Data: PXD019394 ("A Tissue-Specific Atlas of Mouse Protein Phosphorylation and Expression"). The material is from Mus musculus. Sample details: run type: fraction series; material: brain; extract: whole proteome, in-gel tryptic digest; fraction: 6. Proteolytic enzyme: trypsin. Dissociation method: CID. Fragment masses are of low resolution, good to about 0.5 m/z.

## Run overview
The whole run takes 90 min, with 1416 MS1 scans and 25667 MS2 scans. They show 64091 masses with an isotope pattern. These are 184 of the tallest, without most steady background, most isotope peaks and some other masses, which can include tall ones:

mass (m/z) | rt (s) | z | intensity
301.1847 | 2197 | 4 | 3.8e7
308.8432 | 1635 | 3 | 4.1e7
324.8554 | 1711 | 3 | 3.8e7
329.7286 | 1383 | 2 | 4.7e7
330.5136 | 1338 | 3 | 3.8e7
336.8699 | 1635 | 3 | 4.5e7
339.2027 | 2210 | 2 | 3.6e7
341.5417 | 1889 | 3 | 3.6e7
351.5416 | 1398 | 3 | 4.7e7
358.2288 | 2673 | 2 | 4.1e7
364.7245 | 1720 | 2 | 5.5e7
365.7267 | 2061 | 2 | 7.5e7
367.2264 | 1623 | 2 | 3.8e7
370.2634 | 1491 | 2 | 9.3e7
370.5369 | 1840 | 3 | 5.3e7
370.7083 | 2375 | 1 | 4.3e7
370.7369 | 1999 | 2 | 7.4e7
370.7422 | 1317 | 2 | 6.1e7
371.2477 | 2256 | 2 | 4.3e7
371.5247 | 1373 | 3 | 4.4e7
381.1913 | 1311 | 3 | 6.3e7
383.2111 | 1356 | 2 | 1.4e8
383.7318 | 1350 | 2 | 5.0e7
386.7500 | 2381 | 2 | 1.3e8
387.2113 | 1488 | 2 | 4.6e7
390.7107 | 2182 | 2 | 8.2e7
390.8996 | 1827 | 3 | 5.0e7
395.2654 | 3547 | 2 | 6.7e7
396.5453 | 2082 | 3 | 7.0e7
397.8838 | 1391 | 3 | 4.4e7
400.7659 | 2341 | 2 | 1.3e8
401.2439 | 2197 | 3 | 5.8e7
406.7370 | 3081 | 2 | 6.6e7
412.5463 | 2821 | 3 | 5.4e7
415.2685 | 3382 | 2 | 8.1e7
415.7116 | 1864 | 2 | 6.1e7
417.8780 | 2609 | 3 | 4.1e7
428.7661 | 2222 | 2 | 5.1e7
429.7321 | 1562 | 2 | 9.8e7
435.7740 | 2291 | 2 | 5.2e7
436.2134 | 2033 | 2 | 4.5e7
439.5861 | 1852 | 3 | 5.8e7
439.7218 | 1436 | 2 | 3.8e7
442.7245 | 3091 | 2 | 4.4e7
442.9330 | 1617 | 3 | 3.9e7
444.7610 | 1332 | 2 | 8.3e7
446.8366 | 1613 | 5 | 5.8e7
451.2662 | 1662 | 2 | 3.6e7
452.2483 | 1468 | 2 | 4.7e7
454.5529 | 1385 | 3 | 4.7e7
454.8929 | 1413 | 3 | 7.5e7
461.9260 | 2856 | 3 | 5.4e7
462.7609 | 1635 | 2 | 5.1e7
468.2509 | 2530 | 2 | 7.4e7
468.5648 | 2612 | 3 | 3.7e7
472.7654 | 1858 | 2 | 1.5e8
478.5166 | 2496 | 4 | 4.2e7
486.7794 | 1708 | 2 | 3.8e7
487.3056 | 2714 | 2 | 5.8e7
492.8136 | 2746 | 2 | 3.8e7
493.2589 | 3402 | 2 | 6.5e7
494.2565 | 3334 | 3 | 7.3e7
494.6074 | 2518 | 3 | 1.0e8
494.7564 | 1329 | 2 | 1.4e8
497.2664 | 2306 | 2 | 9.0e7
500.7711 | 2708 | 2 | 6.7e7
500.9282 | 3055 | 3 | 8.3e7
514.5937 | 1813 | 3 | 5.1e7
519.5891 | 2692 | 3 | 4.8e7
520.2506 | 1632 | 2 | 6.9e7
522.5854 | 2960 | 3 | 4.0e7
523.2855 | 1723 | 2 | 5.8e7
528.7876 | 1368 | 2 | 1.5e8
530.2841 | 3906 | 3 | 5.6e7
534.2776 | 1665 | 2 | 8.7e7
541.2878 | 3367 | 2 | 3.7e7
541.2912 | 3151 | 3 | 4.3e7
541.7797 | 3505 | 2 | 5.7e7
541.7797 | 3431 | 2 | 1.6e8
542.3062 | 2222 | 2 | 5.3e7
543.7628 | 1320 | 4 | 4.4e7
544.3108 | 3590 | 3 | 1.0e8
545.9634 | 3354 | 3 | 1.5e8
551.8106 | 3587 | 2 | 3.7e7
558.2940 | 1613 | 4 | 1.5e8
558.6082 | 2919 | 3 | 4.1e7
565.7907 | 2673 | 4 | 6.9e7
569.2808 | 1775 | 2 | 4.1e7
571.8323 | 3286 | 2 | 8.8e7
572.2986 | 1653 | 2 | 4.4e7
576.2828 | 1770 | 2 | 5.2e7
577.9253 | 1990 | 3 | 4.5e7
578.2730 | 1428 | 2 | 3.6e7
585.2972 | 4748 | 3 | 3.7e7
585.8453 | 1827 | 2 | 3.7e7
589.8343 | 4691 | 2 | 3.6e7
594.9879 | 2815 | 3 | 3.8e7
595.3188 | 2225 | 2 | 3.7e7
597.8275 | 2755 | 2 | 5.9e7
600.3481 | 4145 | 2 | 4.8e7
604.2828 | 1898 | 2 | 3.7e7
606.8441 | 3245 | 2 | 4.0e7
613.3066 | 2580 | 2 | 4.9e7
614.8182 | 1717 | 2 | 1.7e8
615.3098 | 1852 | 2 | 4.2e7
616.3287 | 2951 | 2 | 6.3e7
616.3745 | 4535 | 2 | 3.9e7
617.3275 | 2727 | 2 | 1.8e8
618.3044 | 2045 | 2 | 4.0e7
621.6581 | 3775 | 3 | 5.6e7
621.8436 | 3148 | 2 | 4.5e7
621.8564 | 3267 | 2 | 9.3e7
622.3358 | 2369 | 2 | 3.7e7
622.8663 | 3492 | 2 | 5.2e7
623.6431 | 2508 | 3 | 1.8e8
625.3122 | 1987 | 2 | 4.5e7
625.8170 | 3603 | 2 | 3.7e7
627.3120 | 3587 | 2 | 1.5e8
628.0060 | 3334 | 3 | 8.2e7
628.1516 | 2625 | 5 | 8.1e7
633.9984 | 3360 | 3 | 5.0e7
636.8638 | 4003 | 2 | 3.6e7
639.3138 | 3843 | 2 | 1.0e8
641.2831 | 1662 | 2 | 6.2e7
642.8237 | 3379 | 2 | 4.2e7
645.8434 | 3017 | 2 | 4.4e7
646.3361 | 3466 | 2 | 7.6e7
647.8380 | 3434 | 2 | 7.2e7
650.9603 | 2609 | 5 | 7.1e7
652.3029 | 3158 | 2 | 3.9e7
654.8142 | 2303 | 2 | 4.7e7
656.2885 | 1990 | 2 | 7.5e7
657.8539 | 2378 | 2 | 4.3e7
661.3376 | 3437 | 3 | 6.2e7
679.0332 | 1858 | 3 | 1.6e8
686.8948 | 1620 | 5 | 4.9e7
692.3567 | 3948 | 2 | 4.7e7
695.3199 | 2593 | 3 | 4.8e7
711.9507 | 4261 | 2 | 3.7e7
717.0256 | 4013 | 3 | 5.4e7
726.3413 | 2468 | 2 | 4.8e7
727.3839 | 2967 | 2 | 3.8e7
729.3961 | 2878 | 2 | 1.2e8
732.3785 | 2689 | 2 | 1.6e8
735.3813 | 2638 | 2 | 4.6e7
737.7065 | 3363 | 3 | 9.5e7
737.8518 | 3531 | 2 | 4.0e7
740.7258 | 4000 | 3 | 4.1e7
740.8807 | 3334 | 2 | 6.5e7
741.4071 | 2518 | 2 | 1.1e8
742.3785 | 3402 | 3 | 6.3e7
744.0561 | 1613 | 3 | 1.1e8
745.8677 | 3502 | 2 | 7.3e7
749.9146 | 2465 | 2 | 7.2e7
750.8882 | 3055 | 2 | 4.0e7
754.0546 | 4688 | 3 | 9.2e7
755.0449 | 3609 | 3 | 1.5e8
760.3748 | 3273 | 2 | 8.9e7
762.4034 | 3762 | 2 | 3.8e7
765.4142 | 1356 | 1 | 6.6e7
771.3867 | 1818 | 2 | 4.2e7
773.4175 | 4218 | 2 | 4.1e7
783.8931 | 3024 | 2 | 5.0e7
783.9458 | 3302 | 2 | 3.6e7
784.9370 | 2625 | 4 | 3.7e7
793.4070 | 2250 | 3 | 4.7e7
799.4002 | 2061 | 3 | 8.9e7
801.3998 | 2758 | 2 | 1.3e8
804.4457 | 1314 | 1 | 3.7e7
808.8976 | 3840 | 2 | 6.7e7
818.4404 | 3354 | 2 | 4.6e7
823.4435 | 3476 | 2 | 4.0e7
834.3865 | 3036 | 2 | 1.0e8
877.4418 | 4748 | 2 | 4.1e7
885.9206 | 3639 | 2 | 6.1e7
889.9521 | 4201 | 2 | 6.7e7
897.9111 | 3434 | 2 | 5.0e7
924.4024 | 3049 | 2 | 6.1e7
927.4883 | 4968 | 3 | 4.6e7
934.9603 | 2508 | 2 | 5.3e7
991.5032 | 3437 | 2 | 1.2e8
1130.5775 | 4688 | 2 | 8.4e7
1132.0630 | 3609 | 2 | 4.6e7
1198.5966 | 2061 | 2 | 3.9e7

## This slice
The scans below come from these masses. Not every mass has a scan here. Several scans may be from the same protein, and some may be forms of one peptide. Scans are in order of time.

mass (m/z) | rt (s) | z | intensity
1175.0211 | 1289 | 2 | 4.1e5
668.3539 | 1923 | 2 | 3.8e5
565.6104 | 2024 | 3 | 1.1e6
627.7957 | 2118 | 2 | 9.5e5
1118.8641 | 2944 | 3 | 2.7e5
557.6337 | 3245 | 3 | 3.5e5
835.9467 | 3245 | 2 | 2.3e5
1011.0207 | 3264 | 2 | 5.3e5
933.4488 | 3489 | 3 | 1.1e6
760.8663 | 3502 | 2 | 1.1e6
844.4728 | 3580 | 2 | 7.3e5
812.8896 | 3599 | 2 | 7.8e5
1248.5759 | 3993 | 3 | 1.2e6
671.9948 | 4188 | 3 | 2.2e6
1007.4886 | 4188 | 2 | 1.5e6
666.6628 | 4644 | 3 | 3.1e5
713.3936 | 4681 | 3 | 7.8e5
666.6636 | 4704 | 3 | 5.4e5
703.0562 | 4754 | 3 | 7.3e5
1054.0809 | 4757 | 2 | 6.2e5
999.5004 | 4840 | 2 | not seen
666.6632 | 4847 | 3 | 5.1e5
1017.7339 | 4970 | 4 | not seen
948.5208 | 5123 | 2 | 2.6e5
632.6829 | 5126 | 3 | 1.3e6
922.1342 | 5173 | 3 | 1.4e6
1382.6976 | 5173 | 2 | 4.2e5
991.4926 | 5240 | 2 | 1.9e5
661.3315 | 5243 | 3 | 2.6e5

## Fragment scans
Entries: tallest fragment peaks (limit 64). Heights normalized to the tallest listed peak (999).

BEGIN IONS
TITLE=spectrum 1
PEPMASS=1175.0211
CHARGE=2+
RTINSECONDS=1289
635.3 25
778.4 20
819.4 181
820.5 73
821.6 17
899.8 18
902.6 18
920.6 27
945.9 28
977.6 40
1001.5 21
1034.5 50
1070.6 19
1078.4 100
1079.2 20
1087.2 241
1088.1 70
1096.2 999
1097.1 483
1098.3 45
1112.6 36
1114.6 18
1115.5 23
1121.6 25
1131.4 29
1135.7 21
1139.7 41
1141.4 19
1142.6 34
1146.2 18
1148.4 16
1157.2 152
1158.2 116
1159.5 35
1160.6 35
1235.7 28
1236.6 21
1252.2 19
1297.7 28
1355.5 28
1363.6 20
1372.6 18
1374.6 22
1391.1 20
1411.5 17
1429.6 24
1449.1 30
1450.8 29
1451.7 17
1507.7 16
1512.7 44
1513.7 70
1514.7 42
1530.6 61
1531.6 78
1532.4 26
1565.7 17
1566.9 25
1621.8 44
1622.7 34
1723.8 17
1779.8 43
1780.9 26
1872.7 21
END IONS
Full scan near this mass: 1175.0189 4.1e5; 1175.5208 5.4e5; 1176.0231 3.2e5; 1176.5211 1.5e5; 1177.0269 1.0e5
Match: ASPGEQGTGGGSQGGSGGTPSGTAGSSR - firm, 99%
Peak labels: 635.3 [y7]; 819.4 [y9]; 820.5 [y9 isotope]; 977.6 [y11]; 1034.5 [y12]; 1087.2 [y26-H2O 2+]; 1096.2 [y26 2+]; 1114.6 [b13]; 1121.6 [y13]; 1139.7 [y27 2+]; 1235.7 [y15]; 1236.6 [y15 isotope]; 1297.7 [b16-H2O]; 1355.5 [b17-NH3]; 1372.6 [b17]; 1429.6 [b18]; 1450.8 [y17]; 1451.7 [y17 isotope]; 1512.7 [b19-H2O]; 1513.7 [b19-NH3]; 1514.7 [b19-NH3 isotope]; 1530.6 [b19]; 1621.8 [y20]; 1622.7 [y20 isotope]; 1779.8 [y22]; 1780.9 [y22 isotope]; 1872.7 [b23]

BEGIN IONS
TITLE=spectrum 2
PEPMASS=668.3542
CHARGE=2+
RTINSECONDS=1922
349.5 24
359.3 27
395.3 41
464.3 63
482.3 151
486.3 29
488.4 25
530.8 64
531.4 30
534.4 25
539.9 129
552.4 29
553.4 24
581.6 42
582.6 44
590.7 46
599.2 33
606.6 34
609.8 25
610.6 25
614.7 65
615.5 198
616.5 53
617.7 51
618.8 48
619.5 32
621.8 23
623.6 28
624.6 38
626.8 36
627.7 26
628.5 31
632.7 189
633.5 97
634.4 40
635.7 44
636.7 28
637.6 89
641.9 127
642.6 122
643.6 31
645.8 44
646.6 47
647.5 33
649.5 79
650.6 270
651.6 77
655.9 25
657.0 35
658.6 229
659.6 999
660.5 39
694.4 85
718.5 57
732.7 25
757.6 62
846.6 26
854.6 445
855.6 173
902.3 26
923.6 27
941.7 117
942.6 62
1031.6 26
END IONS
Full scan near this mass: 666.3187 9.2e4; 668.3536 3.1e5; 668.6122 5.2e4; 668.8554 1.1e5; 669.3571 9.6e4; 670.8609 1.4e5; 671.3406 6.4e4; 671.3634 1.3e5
Match: VGTHSPN[Deamidated]GLLSPR - firm, 98%
Peak labels: 359.3 [y3]; 395.3 [b4]; 464.3 [b5-H2O]; 482.3 [b5]; 539.9 [y10 2+]; 642.6 [y6]; 643.6 [y6 isotope]; 659.6 [precursor-H2O 2+]; 694.4 [b7]; 757.6 [y7]; 846.6 [b9-H2O]; 854.6 [y8]; 855.6 [y8 isotope]; 923.6 [y9-H2O]; 941.7 [y9]; 942.6 [y9 isotope]

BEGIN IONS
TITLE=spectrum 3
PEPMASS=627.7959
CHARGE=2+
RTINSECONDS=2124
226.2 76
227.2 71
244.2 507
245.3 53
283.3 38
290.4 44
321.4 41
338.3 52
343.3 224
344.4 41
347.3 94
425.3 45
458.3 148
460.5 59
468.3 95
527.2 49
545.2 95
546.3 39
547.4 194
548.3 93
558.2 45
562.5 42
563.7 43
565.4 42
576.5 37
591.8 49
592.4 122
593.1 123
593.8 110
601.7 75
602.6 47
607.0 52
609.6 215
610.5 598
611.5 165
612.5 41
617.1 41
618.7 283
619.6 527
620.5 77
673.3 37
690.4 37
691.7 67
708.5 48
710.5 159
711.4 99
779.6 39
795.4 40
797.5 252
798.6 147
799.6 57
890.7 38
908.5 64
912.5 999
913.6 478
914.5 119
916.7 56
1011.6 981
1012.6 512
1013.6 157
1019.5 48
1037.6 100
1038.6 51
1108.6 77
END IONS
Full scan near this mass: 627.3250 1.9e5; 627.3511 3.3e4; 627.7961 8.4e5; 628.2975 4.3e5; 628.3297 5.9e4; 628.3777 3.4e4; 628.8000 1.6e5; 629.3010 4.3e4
Match: DQVDSYSLEAK - firm, 99%
Peak labels: 226.2 [b2-H2O]; 244.2 [b2]; 343.3 [b3]; 347.3 [y3]; 458.3 [b4]; 460.5 [y4]; 527.2 [b5-H2O]; 545.2 [b5]; 546.3 [b5 isotope]; 547.4 [y5]; 548.3 [y5 isotope]; 618.7 [precursor-H2O 2+]; 690.4 [b6-H2O]; 708.5 [b6]; 710.5 [y6]; 779.6 [y7-H2O]; 795.4 [b7]; 797.5 [y7]; 798.6 [y7 isotope]; 908.5 [b8]; 912.5 [y8]; 913.6 [y8 isotope]; 1011.6 [y9]; 1012.6 [y9 isotope]; 1019.5 [b9-H2O]; 1037.6 [b9]; 1038.6 [b9 isotope]; 1108.6 [b10]

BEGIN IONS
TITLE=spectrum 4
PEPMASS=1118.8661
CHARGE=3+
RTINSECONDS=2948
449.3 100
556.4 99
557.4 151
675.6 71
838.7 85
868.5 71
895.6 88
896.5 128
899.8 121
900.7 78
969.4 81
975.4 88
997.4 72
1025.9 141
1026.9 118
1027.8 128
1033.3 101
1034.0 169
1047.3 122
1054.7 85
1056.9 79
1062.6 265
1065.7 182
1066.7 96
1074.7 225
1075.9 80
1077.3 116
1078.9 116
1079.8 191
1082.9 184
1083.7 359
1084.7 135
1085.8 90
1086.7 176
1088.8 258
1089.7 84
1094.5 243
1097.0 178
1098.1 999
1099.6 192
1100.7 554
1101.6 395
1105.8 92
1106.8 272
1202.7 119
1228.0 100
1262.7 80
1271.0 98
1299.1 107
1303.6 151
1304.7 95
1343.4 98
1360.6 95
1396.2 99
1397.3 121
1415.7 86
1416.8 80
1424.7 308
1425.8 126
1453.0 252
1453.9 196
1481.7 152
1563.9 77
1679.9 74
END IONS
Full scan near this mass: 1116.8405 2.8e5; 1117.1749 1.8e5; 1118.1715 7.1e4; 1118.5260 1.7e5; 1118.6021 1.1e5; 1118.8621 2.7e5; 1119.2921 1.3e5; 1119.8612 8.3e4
Match: APSHIYSGHSSHVTN[Deamidated]VDFLC[Carbamidomethyl]EDSHLISTGGK via the M+1 peak - good, 90%
Peak labels: 449.3 [y5]; 675.6 [y7]; 838.7 [b16 2+]; 969.4 [b18 2+ or b26 3+]; 1047.3 [y19 2+]; 1062.6 [y29 3+]; 1097.0 [b20-H2O 2+]; 1202.7 [y22 2+]; 1228.0 [b22 2+]; 1271.0 [y23 2+]; 1303.6 [y12]; 1304.7 [y12 isotope]; 1343.4 [y25 2+]; 1360.6 [b13]; 1415.7 [y26-H2O 2+]; 1424.7 [y26 2+]; 1481.7 [y27 2+]; 1563.9 [y14]

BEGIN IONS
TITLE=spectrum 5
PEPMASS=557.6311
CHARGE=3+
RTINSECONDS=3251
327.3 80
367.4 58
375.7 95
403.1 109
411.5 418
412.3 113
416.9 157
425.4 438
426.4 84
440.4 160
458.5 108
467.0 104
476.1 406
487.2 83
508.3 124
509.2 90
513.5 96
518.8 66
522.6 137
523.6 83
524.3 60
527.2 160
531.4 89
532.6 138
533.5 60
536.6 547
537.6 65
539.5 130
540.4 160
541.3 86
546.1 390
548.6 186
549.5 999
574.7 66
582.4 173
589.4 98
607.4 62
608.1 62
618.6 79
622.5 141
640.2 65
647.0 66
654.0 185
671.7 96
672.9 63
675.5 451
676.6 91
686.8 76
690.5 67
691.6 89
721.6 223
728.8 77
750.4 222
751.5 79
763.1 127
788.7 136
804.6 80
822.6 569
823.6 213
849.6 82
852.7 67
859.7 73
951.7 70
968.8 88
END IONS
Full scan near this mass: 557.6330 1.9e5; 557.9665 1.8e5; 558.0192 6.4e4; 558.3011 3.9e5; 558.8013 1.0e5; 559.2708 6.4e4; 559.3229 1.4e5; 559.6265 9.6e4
Match: N[Deamidated]GVHVNQVTNVFITK - good, 85% or NGVHVN[Deamidated]QVTNVFITK - speculative, 10%
Localization is not certain.
Peak labels, assuming the first: 375.7 [b7 2+]; 411.5 [y7 2+]; 425.4 [b8 2+]; 467.0 [b9-H2O 2+]; 476.1 [b9 2+]; 508.3 [y4 or b5]; 582.4 [y10 2+ or b11 2+]; 589.4 [y5-H2O]; 607.4 [y5]; 622.5 [b6]; 647.0 [b12-H2O 2+]; 721.6 [y6]; 750.4 [b7 or y13 2+]; 763.1 [b14 2+]; 822.6 [y7]; 823.6 [y7 isotope]; 849.6 [b8]

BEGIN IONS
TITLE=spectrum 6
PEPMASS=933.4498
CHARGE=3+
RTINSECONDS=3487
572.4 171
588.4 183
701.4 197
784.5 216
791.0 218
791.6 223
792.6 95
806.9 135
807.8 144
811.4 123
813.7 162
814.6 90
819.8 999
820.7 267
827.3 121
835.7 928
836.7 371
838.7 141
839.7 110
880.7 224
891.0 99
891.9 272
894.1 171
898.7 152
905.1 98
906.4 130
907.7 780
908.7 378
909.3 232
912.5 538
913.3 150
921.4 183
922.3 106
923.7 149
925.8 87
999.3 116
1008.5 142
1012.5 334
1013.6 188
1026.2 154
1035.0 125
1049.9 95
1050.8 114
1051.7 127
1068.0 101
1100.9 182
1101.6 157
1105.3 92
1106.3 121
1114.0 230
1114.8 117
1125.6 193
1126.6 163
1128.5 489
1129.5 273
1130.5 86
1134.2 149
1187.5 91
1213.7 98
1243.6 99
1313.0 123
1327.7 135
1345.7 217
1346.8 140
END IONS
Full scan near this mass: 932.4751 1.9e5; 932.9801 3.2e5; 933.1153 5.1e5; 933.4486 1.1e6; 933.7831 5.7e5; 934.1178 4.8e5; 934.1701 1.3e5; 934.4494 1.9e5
Match: NWRDPDQ[Deamidated]TDGPGLGYLSSHIANVER - speculative, 25% or NWRDPDQTDGPGLGYLSSHIANVER via the M+1 peak - speculative, 10% or another sequence or form - fair, 65%
Peak labels, assuming the first: 572.4 [b4]; 588.4 [y5]; 701.4 [y6]; 806.9 [y15 2+]; 835.7 [y16 2+]; 894.1 [b16 2+]; 1012.5 [y9]; 1013.6 [y9 isotope]; 1114.0 [y21 2+]; 1125.6 [y10]; 1126.6 [y10 isotope]; 1345.7 [y12]; 1346.8 [y12 isotope]

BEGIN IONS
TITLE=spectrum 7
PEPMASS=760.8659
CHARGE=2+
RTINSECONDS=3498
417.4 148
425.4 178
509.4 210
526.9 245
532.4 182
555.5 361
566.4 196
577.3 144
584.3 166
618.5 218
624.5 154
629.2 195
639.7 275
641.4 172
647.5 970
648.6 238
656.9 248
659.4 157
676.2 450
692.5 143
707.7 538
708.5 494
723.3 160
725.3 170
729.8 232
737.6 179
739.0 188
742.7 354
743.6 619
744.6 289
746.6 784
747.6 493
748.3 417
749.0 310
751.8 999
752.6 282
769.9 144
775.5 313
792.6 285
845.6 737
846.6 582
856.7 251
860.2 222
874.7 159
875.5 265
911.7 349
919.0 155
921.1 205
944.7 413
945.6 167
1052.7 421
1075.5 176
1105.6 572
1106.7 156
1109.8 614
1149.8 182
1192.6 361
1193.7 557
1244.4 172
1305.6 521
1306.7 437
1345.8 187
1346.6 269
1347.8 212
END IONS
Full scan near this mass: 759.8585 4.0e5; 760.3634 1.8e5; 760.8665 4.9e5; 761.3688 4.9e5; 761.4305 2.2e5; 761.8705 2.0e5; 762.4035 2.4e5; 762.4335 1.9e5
Match: no confident match

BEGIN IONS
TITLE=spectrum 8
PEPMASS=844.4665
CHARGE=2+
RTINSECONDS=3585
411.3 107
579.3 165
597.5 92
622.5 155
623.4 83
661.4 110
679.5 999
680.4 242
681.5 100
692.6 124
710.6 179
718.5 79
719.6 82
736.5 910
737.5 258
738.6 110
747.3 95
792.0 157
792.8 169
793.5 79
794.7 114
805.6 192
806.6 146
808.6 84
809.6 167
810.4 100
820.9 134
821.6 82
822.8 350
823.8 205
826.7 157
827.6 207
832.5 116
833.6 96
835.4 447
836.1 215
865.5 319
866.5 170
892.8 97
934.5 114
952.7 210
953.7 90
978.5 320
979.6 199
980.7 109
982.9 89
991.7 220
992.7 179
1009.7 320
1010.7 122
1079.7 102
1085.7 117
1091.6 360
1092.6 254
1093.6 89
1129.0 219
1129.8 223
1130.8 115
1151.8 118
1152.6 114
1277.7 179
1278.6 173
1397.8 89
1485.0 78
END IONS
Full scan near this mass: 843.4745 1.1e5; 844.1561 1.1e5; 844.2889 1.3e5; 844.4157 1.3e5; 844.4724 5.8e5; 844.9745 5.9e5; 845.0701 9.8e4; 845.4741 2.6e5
Match: TPLVSVLLEGPPH[Carbamidomethyl]SGK - fair, 70% or another sequence or form - speculative, 30%
Peak labels: 411.3 [b4]; 597.5 [b6]; 661.4 [y6-H2O]; 679.5 [y6]; 680.4 [y6 isotope]; 692.6 [b7-H2O]; 710.6 [b7]; 718.5 [y7-H2O]; 736.5 [y7]; 737.5 [y7 isotope]; 805.6 [b8-H2O]; 835.4 [precursor-H2O 2+]; 865.5 [y8]; 866.5 [y8 isotope]; 952.7 [b9]; 953.7 [b9 isotope]; 978.5 [y9]; 979.6 [y9 isotope]; 991.7 [b10-H2O]; 1009.7 [b10]; 1010.7 [b10 isotope]; 1091.6 [y10]; 1092.6 [y10 isotope]; 1277.7 [y12]; 1278.6 [y12 isotope]; 1397.8 [b13]; 1485.0 [b14]

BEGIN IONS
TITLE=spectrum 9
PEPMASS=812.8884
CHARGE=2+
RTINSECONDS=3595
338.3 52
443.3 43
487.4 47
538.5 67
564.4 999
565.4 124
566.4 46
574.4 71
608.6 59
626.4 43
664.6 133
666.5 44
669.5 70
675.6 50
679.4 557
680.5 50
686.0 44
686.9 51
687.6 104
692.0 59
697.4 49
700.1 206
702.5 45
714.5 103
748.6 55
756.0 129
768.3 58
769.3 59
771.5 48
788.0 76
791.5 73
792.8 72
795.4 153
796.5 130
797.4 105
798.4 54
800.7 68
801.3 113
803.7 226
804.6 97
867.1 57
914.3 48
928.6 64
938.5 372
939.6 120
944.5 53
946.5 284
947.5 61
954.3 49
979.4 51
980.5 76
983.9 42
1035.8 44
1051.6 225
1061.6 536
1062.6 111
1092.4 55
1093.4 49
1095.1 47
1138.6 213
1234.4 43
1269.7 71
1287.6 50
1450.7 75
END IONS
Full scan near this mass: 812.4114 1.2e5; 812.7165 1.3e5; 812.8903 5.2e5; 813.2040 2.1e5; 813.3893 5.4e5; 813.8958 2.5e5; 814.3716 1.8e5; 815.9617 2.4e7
Match: LIEMSLQMDPEYR - firm, 99%
Peak labels: 487.4 [b4]; 564.4 [y4]; 565.4 [y4 isotope]; 574.4 [b5]; 669.5 [b6-H2O]; 679.4 [y5]; 680.5 [y5 isotope]; 687.6 [b6]; 700.1 [y11 2+]; 803.7 [precursor-H2O 2+]; 928.6 [b8-H2O]; 938.5 [y7]; 939.6 [y7 isotope]; 946.5 [b8]; 947.5 [b8 isotope]; 1051.6 [y8]; 1061.6 [b9]; 1062.6 [b9 isotope]; 1138.6 [y9]; 1287.6 [b11]; 1450.7 [b12]

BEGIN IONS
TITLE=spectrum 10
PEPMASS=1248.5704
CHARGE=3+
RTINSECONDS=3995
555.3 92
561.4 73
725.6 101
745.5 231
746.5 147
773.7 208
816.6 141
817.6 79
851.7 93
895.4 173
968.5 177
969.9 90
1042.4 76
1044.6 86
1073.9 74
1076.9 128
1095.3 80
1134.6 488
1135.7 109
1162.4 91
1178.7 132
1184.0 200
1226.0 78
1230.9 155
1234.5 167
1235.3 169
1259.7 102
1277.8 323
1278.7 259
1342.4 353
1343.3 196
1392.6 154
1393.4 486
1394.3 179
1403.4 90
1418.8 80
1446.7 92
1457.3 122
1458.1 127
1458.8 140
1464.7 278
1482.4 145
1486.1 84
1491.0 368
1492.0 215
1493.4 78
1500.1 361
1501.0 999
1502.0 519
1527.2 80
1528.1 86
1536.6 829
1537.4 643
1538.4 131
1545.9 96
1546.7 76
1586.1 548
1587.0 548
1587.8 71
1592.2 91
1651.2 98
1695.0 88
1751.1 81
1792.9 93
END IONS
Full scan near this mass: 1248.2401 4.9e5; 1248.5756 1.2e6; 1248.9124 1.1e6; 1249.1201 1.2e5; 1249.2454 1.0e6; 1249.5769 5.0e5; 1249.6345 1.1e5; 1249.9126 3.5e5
Match: ELNSEVASETESTVDSEFSRPQ[Deamidated]FEDLAPSPTSEK - good, 85% or another sequence or form - speculative, 15%
Peak labels: 555.3 [b5-H2O]; 561.4 [y5]; 725.6 [y13 2+]; 745.5 [y7]; 816.6 [y8]; 817.6 [y8 isotope]; 1042.4 [b10-H2O]; 1044.6 [y10]; 1076.9 [y19 2+]; 1134.6 [y20 2+]; 1184.0 [y21 2+]; 1234.5 [y22 2+]; 1277.8 [y23 2+ or b23-NH3 2+]; 1342.4 [y24 2+]; 1393.4 [y25 2+]; 1458.1 [y26 2+]; 1464.7 [b26 2+]; 1500.1 [b27 2+]; 1501.0 [y27 2+]; 1536.6 [y28 2+]; 1586.1 [y29 2+]; 1592.2 [b29 2+]; 1651.2 [y30 2+]

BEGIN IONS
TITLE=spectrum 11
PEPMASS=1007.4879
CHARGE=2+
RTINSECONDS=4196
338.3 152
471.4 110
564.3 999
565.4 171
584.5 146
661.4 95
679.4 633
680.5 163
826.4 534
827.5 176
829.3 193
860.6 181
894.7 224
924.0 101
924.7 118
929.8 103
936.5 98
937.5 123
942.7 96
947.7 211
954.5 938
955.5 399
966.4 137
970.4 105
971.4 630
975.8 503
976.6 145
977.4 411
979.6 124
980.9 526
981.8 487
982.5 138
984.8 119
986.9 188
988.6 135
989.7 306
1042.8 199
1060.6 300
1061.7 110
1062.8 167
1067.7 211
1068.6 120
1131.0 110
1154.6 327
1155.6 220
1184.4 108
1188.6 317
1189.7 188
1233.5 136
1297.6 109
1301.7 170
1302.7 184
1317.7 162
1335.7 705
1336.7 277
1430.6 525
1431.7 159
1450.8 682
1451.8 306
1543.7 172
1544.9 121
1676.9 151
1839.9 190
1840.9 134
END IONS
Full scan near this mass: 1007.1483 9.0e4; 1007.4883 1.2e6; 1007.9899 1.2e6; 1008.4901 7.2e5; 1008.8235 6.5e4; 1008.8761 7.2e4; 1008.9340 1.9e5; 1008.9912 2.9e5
Relative to scan 9, this peptide measures about 389.20 Da heavier. Recurring here: that scan's y4 and y5. Shifted by that mass, divided by the ion's charge: that scan's b8 to 1335.7 (b11 here), b9 to 1450.8 (b12 here), b11 to 1676.9 (b14 here), b12 to 1839.9 (b15 here), y11 2+ to 894.7 (y14 2+ here).
Match: LLMLIEM[Oxidation]SLQM[Oxidation]DPEYR - firm, 99%
Peak labels: 338.3 [y2]; 471.4 [b4]; 564.3 [y4]; 565.4 [y4 isotope]; 584.5 [b5]; 661.4 [y5-H2O]; 679.4 [y5]; 680.5 [y5 isotope]; 826.4 [y6]; 827.5 [y6 isotope]; 829.3 [y13 2+]; 860.6 [b7]; 894.7 [y14 2+]; 936.5 [y7-H2O]; 937.5 [y7-NH3]; 947.7 [b8]; 954.5 [y7]; 955.5 [y7 isotope]; 1060.6 [b9]; 1061.7 [b9 isotope]; 1067.7 [y8]; 1068.6 [y8 isotope]; 1154.6 [y9]; 1155.6 [y9 isotope]; 1188.6 [b10]; 1189.7 [b10 isotope]; 1301.7 [y10]; 1317.7 [b11-H2O]; 1335.7 [b11]; 1336.7 [b11 isotope]; 1430.6 [y11]; 1431.7 [y11 isotope]; 1450.8 [b12]; 1451.8 [b12 isotope]; 1543.7 [y12]; 1544.9 [y12 isotope]; 1676.9 [b14]; 1839.9 [b15]; 1840.9 [b15 isotope]

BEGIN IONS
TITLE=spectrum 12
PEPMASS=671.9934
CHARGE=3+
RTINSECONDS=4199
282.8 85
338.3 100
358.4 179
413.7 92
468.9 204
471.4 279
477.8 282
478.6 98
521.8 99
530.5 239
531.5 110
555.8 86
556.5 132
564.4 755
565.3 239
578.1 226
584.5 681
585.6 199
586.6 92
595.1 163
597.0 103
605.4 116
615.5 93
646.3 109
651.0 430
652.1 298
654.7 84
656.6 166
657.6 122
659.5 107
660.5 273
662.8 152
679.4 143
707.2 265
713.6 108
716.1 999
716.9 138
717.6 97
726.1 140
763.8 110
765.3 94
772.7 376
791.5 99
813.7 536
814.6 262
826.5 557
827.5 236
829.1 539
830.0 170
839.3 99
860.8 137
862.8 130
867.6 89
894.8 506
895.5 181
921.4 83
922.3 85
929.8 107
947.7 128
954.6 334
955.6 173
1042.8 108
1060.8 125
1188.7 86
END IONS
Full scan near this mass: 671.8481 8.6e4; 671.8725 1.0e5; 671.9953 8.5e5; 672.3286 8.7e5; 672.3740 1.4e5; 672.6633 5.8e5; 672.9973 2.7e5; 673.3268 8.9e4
Same neutral mass as scan 11, at another charge and at about the same time. Recurring here: scan 11's b10, y2, y4, y5, y6, y7, y13 2+ and y14 2+.
Match: LLMLIEM[Oxidation]SLQM[Oxidation]DPEYR - firm, 99%
Peak labels: 282.8 [y4 2+]; 338.3 [y2]; 358.4 [b3]; 471.4 [b4]; 477.8 [y7 2+]; 521.8 [b9-H2O 2+]; 556.5 [a5]; 564.4 [y4]; 565.3 [y4 isotope]; 578.1 [y9 2+]; 584.5 [b5]; 585.6 [b5 isotope]; 595.1 [b10 2+]; 659.5 [b11-H2O 2+]; 679.4 [y5]; 713.6 [b6]; 716.1 [y11 2+]; 726.1 [b12 2+]; 772.7 [y12 2+]; 826.5 [y6]; 827.5 [y6 isotope]; 829.1 [y13 2+]; 894.8 [y14 2+]; 954.6 [y7]; 955.6 [y7 isotope]; 1060.8 [b9]; 1188.7 [b10]

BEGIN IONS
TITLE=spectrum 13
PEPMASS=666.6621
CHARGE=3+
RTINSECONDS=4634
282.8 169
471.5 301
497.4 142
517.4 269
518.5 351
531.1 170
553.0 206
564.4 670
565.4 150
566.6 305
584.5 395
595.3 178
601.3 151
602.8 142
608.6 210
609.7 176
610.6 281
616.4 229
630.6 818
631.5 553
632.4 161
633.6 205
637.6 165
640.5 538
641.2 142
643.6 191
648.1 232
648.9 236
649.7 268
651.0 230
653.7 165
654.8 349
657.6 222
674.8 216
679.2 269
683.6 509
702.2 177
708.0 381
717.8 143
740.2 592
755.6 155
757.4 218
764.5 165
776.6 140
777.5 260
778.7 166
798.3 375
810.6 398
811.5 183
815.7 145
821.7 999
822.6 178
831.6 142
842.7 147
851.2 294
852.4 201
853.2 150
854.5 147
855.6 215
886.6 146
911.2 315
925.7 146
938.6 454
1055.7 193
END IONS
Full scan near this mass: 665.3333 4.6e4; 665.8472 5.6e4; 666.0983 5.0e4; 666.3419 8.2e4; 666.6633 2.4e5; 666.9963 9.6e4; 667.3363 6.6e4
Relative to scan 12, the neutral mass is about 15.99 Da lighter. Recurring here: that scan's b4, b5, y4 and y4 2+. Moved by the same mass, divided by the ion's charge: that scan's y6 to 810.6, y7 to 938.6, y11 2+ to 708.0, y12 2+ to 764.5, y14 2+ to 886.6.
Match: LLMLIEM[Oxidation]SLQMDPEYR - firm, 99%
Peak labels: 282.8 [y4 2+]; 471.5 [b4]; 531.1 [b9 2+]; 564.4 [y4]; 565.4 [y4 isotope]; 584.5 [b5]; 643.6 [y10 2+]; 708.0 [y11 2+]; 764.5 [y12 2+]; 810.6 [y6]; 811.5 [y6 isotope]; 886.6 [y14 2+]; 938.6 [y7]

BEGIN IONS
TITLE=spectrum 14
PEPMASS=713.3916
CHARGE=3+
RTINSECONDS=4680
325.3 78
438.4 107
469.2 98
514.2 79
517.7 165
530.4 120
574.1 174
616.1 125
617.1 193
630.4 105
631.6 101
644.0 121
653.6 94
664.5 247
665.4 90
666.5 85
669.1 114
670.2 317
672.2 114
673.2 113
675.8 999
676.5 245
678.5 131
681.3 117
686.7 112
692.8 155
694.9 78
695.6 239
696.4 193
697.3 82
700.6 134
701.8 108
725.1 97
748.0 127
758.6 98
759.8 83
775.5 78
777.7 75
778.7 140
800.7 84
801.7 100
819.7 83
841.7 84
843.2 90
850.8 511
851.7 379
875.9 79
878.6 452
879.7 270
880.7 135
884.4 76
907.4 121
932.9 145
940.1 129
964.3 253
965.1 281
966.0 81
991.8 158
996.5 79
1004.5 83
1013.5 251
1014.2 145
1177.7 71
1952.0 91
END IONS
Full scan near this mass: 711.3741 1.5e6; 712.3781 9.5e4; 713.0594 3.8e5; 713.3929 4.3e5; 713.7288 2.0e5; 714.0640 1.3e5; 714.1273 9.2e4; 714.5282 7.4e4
Match: LPNIPHQ[Deamidated]C[Carbamidomethyl]WLTLQYLLK - good, 85% or LPNIPHQC[Carbamidomethyl]WLTLQYLLK via the M+1 peak - speculative, 5%
Either deamidation, or the instrument picked a heavier isotope.
Peak labels, assuming the first: 325.3 [b3]; 438.4 [b4]; 664.5 [y5]; 665.4 [y5 isotope]; 675.8 [y16 3+]; 681.3 [b11 2+]; 725.1 [y11-H2O 2+]; 777.7 [y6]; 850.8 [y13 2+]; 878.6 [y7]; 879.7 [y7 isotope]; 907.4 [y14 2+]; 940.1 [b15 2+]; 991.8 [y8]; 996.5 [b16 2+]; 1013.5 [y16 2+]; 1177.7 [y9]

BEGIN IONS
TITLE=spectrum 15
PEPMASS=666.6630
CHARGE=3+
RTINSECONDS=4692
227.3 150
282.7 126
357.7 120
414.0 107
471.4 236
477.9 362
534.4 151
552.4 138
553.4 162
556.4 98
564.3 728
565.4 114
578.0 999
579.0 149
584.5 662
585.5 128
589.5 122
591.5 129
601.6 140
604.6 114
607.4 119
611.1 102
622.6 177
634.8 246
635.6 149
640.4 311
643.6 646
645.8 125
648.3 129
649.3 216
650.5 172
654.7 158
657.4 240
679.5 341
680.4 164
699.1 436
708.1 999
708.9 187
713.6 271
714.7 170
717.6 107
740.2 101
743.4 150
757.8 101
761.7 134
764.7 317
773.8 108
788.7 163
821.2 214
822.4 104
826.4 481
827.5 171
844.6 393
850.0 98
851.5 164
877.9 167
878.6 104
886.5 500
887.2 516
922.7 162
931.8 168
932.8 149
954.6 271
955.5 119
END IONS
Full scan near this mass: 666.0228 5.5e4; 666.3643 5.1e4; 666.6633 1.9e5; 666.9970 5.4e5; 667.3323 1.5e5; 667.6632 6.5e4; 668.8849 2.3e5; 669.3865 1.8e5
The same precursor as scan 13. A modification may sit on another residue here, which would move the fragments between the two sites. Recurring here: scan 13's b4, b5, y4, y4 2+, y10 2+, y11 2+, y12 2+ and y14 2+.
Match: LLMLIEMSLQM[Oxidation]DPEYR - firm, 99%
Peak labels: 227.3 [b2]; 282.7 [y4 2+]; 471.4 [b4]; 477.9 [y7 2+]; 534.4 [y8 2+]; 564.3 [y4]; 565.4 [y4 isotope]; 578.0 [y9 2+]; 584.5 [b5]; 585.5 [b5 isotope]; 643.6 [y10 2+]; 679.5 [y5]; 680.4 [y5 isotope]; 708.1 [y11 2+]; 713.6 [b6]; 764.7 [y12 2+]; 821.2 [y13 2+]; 826.4 [y6]; 827.5 [y6 isotope]; 844.6 [b7]; 886.5 [y14 2+]; 954.6 [y7]; 955.5 [y7 isotope]

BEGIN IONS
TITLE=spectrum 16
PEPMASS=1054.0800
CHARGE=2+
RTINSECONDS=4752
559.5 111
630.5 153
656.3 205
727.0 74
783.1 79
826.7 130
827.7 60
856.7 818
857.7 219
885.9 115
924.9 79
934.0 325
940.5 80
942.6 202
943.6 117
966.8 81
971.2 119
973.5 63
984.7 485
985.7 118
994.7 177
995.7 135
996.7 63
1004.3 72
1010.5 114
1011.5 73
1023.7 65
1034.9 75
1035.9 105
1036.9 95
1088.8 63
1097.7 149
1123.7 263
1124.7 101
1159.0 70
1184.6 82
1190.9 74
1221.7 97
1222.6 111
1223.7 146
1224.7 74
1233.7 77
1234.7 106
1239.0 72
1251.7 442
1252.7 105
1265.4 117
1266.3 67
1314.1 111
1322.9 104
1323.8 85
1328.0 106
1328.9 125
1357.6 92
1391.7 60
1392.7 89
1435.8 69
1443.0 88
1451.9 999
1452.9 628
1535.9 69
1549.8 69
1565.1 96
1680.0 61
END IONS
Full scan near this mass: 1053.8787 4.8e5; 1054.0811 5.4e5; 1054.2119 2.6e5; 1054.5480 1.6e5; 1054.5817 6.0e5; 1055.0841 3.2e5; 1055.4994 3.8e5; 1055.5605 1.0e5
Match: LQWDLPEQIQPSISLALR - good, 90%
Peak labels: 559.5 [y5]; 656.3 [b5]; 783.1 [y14 2+]; 856.7 [y8]; 857.7 [y8 isotope]; 984.7 [y9]; 985.7 [y9 isotope]; 1010.5 [b8]; 1011.5 [b8 isotope]; 1097.7 [y10]; 1123.7 [b9]; 1124.7 [b9 isotope]; 1223.7 [a10]; 1233.7 [b10-H2O]; 1234.7 [b10-NH3]; 1251.7 [b10]; 1252.7 [b10 isotope]; 1435.8 [b12]; 1451.9 [y13]; 1452.9 [y13 isotope]; 1565.1 [y14]; 1680.0 [y15]

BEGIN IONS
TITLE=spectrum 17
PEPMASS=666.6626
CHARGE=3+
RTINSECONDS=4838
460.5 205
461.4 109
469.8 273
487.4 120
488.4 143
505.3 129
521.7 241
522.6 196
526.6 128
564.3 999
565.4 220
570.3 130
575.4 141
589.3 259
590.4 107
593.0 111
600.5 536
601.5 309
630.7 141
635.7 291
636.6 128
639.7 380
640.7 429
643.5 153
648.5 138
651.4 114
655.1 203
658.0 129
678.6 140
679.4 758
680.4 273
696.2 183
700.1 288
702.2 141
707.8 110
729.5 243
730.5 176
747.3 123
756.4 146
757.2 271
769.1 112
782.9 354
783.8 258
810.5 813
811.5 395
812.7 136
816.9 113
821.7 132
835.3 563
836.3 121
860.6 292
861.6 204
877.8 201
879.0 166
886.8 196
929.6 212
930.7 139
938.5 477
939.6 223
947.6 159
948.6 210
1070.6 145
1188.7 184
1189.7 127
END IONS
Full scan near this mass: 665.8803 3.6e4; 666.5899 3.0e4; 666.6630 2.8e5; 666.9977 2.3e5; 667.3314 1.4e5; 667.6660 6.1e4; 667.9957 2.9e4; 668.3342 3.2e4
Same precursor as scan 13, but 3 min later. A modification may sit on another residue here, which would move the fragments between the two sites. Shared peaks include that scan's y4, y6 and y7.
Match: LLM[Oxidation]LIEMSLQMDPEYR - firm, 99%
Peak labels: 487.4 [b4]; 526.6 [y8 2+]; 564.3 [y4]; 565.4 [y4 isotope]; 600.5 [b5]; 635.7 [y10 2+]; 679.4 [y5]; 680.4 [y5 isotope]; 700.1 [y11 2+]; 729.5 [b6]; 756.4 [y12 2+]; 810.5 [y6]; 811.5 [y6 isotope]; 860.6 [b7]; 861.6 [b7 isotope]; 929.6 [b8-H2O]; 930.7 [b8-H2O isotope]; 938.5 [y7]; 939.6 [y7 isotope]; 947.6 [b8]; 1188.7 [b10]; 1189.7 [b10 isotope]

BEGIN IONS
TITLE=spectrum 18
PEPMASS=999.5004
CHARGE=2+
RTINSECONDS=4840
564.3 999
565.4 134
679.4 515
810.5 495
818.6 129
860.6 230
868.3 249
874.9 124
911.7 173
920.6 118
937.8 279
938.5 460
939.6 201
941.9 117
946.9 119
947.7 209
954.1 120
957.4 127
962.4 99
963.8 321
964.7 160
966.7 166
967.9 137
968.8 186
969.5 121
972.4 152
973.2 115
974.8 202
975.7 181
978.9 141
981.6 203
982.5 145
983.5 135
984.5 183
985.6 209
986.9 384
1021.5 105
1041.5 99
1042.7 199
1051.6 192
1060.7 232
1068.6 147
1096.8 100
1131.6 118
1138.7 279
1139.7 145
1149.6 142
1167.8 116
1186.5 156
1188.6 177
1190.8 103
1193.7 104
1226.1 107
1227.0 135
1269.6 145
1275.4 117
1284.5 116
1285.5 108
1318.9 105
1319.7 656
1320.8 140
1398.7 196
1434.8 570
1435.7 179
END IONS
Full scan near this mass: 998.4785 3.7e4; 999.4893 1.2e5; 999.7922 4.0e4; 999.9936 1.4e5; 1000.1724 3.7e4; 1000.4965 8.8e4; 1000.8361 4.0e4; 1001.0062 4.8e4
The same neutral mass as scan 17, at another charge and at about the same time. Recurring here: scan 17's b7, b8, y4, y5, y6 and y7.
Match: LLM[Oxidation]LIEMSLQMDPEYR - fair, 70% or LLMLIEM[Oxidation]SLQMDPEYR - speculative, 15%
Localization is not certain.
Peak labels, assuming the first: 564.3 [y4]; 565.4 [y4 isotope]; 679.4 [y5]; 810.5 [y6]; 860.6 [b7]; 938.5 [y7]; 939.6 [y7 isotope]; 947.7 [b8]; 1042.7 [b9-H2O]; 1051.6 [y8]; 1060.7 [b9]; 1138.7 [y9]; 1139.7 [y9 isotope]; 1269.6 [y10]; 1319.7 [b11]; 1320.8 [b11 isotope]; 1398.7 [y11]; 1434.8 [b12]; 1435.7 [b12 isotope]

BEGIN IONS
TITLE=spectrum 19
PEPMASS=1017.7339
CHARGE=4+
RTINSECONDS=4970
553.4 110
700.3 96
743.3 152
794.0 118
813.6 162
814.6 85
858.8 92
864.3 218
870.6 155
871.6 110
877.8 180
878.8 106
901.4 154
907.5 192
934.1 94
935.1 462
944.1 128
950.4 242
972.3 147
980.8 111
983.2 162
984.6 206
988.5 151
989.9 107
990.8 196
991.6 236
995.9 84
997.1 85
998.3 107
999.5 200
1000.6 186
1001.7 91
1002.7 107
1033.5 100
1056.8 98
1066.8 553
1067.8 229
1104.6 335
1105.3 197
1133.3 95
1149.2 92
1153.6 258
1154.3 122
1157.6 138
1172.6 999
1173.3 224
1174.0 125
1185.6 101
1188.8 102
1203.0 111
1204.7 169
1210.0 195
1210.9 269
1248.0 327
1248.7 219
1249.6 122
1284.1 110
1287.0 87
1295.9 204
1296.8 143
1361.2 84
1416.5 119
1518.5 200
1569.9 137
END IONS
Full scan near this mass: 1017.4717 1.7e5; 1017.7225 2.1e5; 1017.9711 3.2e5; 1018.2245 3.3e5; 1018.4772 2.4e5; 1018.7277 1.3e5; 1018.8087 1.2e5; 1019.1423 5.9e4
Match: DPINLGFLYWEEPDDTGHDVGPDSPLMGSVISDVDHK via the M+1 peak - good, 90%
Peak labels: 553.4 [b5]; 700.3 [y6]; 864.3 [y25 3+]; 870.6 [b8]; 871.6 [b8 isotope]; 950.4 [y27 3+]; 984.6 [y19 2+]; 999.5 [y9]; 1033.5 [b9]; 1066.8 [y29 3+]; 1104.6 [y30 3+]; 1157.6 [b20 2+]; 1172.6 [y32 3+]; 1248.0 [y34 3+]; 1295.9 [y25 2+]

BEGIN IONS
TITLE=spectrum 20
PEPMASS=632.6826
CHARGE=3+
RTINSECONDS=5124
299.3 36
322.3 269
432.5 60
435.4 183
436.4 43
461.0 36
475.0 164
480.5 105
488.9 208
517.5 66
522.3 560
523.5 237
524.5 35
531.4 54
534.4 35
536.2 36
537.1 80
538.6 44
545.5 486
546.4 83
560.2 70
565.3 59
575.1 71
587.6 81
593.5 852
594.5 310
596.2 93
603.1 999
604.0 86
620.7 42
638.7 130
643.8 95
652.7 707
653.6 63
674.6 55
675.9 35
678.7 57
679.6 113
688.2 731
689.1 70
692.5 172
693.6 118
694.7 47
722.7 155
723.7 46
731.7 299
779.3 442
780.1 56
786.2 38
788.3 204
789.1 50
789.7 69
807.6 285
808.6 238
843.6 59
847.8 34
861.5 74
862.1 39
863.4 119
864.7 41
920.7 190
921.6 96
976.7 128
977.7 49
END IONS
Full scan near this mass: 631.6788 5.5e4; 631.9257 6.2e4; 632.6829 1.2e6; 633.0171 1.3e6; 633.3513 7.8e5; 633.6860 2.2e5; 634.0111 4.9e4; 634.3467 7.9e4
Match: LGQHIENALLDVASLFR - firm, 99%
Peak labels: 299.3 [b3]; 322.3 [y2]; 432.5 [b8 2+]; 435.4 [y3]; 461.0 [y8 2+]; 488.9 [b9 2+]; 517.5 [y9 2+]; 522.3 [y4]; 523.5 [y4 isotope]; 531.4 [b5-H2O]; 545.5 [b10 2+]; 593.5 [y5]; 594.5 [y5 isotope]; 603.1 [b11 2+]; 652.7 [b12 2+]; 688.2 [b13 2+]; 692.5 [y6]; 731.7 [b14 2+]; 779.3 [b15-H2O 2+]; 788.3 [b15 2+]; 807.6 [y7]; 863.4 [b8 or y15 2+]; 920.7 [y8]; 921.6 [y8 isotope]; 976.7 [b9]; 977.7 [b9 isotope]

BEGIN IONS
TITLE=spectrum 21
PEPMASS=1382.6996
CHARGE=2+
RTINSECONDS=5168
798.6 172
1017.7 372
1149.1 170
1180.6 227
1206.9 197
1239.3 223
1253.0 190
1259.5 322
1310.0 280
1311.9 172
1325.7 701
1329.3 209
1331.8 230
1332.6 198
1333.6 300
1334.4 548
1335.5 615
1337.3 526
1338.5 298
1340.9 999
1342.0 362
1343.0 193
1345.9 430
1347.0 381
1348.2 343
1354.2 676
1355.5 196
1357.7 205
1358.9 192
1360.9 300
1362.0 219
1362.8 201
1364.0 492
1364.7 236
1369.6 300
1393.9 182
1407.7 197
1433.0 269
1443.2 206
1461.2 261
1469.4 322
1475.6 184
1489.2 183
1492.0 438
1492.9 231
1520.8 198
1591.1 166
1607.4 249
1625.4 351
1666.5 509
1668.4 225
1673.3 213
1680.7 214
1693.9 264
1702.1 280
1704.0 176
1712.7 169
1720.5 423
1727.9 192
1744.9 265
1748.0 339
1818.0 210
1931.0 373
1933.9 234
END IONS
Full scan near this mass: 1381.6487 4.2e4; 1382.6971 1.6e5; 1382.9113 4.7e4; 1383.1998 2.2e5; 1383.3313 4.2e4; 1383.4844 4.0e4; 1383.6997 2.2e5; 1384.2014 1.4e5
Match: SVTLSC[Carbamidomethyl]SVGGDPLPTLYWDVGNLVSK - good, 90%
Peak labels: 1017.7 [y9]; 1180.6 [y10]; 1239.3 [y23 2+]; 1492.0 [y13]; 1492.9 [y13 isotope]; 1702.1 [y15]; 1748.0 [b17]; 1931.0 [y18]; 1933.9 [b18]

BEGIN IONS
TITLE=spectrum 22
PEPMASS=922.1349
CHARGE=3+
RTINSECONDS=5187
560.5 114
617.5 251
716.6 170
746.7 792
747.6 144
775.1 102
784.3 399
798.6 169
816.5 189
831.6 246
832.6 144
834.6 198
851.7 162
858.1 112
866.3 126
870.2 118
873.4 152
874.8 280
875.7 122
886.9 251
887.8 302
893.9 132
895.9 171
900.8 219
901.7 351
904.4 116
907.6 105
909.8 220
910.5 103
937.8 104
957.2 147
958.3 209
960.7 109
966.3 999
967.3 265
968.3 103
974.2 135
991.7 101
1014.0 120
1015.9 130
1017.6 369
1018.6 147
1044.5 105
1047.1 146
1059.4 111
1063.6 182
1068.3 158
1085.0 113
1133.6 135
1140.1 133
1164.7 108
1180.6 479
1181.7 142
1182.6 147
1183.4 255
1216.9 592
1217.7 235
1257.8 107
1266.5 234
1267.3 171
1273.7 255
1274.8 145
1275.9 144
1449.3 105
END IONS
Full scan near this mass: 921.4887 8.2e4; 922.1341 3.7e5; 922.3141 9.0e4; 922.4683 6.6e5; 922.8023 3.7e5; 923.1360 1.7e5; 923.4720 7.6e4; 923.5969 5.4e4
Match: SVTLSC[Carbamidomethyl]SVGGDPLPTLYWDVGNLVSK - firm, 99%
Peak labels: 560.5 [y5]; 617.5 [y6]; 716.6 [y7]; 746.7 [y13 2+]; 831.6 [y8]; 832.6 [y8 isotope]; 834.6 [b8]; 851.7 [y15 2+]; 874.8 [b17 2+]; 937.8 [y17 2+]; 966.3 [y18 2+]; 1017.6 [y9]; 1018.6 [y9 isotope]; 1059.4 [y20 2+]; 1063.6 [b11]; 1180.6 [y10]; 1181.7 [y10 isotope]; 1182.6 [y22 2+]; 1216.9 [b23 2+]; 1266.5 [b24 2+]; 1273.7 [b13]; 1274.8 [b13 isotope]

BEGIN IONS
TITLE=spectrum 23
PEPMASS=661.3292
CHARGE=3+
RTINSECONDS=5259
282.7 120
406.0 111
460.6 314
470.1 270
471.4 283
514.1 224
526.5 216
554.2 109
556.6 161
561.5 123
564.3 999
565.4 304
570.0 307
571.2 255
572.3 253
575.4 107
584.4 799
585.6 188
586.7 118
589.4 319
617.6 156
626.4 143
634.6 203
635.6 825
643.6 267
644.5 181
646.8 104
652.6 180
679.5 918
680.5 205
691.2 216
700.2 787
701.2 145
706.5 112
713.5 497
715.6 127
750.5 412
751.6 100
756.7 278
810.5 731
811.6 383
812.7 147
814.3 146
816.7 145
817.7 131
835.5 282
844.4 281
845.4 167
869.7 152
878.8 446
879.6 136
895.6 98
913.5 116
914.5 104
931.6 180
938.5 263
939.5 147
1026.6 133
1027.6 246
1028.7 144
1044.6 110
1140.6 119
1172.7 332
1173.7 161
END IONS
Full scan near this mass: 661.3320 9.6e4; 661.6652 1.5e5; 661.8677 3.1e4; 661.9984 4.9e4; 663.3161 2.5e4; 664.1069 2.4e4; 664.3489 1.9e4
Relative to scan 13, this peptide measures about 16.00 Da lighter. Recurring here: scan 13's b4, b5, y4, y6 and y7. Shifted by that mass, divided by the ion's charge: that scan's y10 2+ to 635.6, y11 2+ to 700.2, y12 2+ to 756.7, y14 2+ to 878.8.
Match: LLMLIEMSLQMDPEYR - firm, 99%
Peak labels: 406.0 [y6 2+]; 471.4 [b4]; 514.1 [b9-H2O 2+]; 526.5 [y8 2+]; 564.3 [y4]; 565.4 [y4 isotope]; 570.0 [y9 2+]; 584.4 [b5]; 635.6 [y10 2+]; 643.6 [b11-H2O 2+]; 652.6 [b11 2+]; 679.5 [y5]; 680.5 [y5 isotope]; 700.2 [y11 2+]; 713.5 [b6]; 756.7 [y12 2+]; 810.5 [y6]; 811.6 [y6 isotope]; 878.8 [y14 2+]; 895.6 [b15-H2O 2+]; 931.6 [b8]; 938.5 [y7]; 939.5 [y7 isotope]; 1026.6 [b9-H2O]; 1172.7 [b10]; 1173.7 [b10 isotope]

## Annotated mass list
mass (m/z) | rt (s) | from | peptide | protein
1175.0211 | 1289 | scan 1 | ASPGEQGTGGGSQGGSGGTPSGTAGSSR | Snrk
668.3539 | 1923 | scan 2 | VGTHSPN[Deamidated]GLLSPR | Cpt1c
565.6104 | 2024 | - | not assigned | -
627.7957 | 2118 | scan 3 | DQVDSYSLEAK | Eml1
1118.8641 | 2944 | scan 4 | APSHIYSGHSSHVTN[Deamidated]VDFLC[Carbamidomethyl]EDSHLISTGGK via the M+1 peak | Eml1
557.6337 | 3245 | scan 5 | N[Deamidated]GVHVNQVTNVFITK (site uncertain) | Enpp5
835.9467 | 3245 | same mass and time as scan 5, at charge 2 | N[Deamidated]GVHVNQVTNVFITK (site uncertain) | Enpp5
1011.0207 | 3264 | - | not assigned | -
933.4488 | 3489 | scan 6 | NWRDPDQ[Deamidated]TDGPGLGYLSSHIANVER (only a guess) | Gsn, if the peptide is right
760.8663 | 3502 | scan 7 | not assigned | -
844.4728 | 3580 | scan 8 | TPLVSVLLEGPPH[Carbamidomethyl]SGK (uncertain) | Nsf, if the peptide is right
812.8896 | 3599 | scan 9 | LIEMSLQMDPEYR | Nsf
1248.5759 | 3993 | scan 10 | ELNSEVASETESTVDSEFSRPQ[Deamidated]FEDLAPSPTSEK | Dtna
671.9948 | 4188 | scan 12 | LLMLIEM[Oxidation]SLQM[Oxidation]DPEYR | Nsf
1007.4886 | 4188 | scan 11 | LLMLIEM[Oxidation]SLQM[Oxidation]DPEYR | Nsf
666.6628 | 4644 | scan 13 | LLMLIEM[Oxidation]SLQMDPEYR | Nsf
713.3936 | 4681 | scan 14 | LPNIPHQ[Deamidated]C[Carbamidomethyl]WLTLQYLLK | Pik3r1
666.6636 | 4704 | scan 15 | LLMLIEMSLQM[Oxidation]DPEYR | Nsf
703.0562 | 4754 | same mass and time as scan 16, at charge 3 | LQWDLPEQIQPSISLALR | Cpt1c
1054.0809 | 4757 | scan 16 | LQWDLPEQIQPSISLALR | Cpt1c
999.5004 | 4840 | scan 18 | LLM[Oxidation]LIEMSLQMDPEYR (site uncertain) | Nsf
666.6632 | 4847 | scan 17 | LLM[Oxidation]LIEMSLQMDPEYR | Nsf
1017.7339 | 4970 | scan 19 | DPINLGFLYWEEPDDTGHDVGPDSPLMGSVISDVDHK via the M+1 peak | Enpp5
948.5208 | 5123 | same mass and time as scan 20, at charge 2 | LGQHIENALLDVASLFR | Cpt1c
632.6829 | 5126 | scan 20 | LGQHIENALLDVASLFR | Cpt1c
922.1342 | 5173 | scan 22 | SVTLSC[Carbamidomethyl]SVGGDPLPTLYWDVGNLVSK | Ntrk2
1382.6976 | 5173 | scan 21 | SVTLSC[Carbamidomethyl]SVGGDPLPTLYWDVGNLVSK | Ntrk2
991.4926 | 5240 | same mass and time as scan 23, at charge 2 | LLMLIEMSLQMDPEYR | Nsf
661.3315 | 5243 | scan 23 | LLMLIEMSLQMDPEYR | Nsf

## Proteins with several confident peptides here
- Scans 2, 16 and 20: 3 peptides of Palmitoyl thioesterase CPT1C (Cpt1c, Q8BGD5). These scans cover residues 343-355, 514-531 and 745-761 of its 798 residues.
- Scans 3 and 4: 2 peptides of Echinoderm microtubule-associated protein-like 1 (Eml1, Q05BC3). These scans cover residues 202-212 and 774-804 of its 814 residues.
- Scans 5 and 19: 2 peptides of Ectonucleotide pyrophosphatase/phosphodiesterase family member 5 (Enpp5, Q9EQG7). These scans cover residues 57-71 and 178-214 of its 477 residues.
- Scans 9, 11, 12, 13, 15, 17, 18 and 23: 2 peptides of Vesicle-fusing ATPase (Nsf, P46460). These scans cover residues 710-725 of its 744 residues. Scan 8 may belong here too.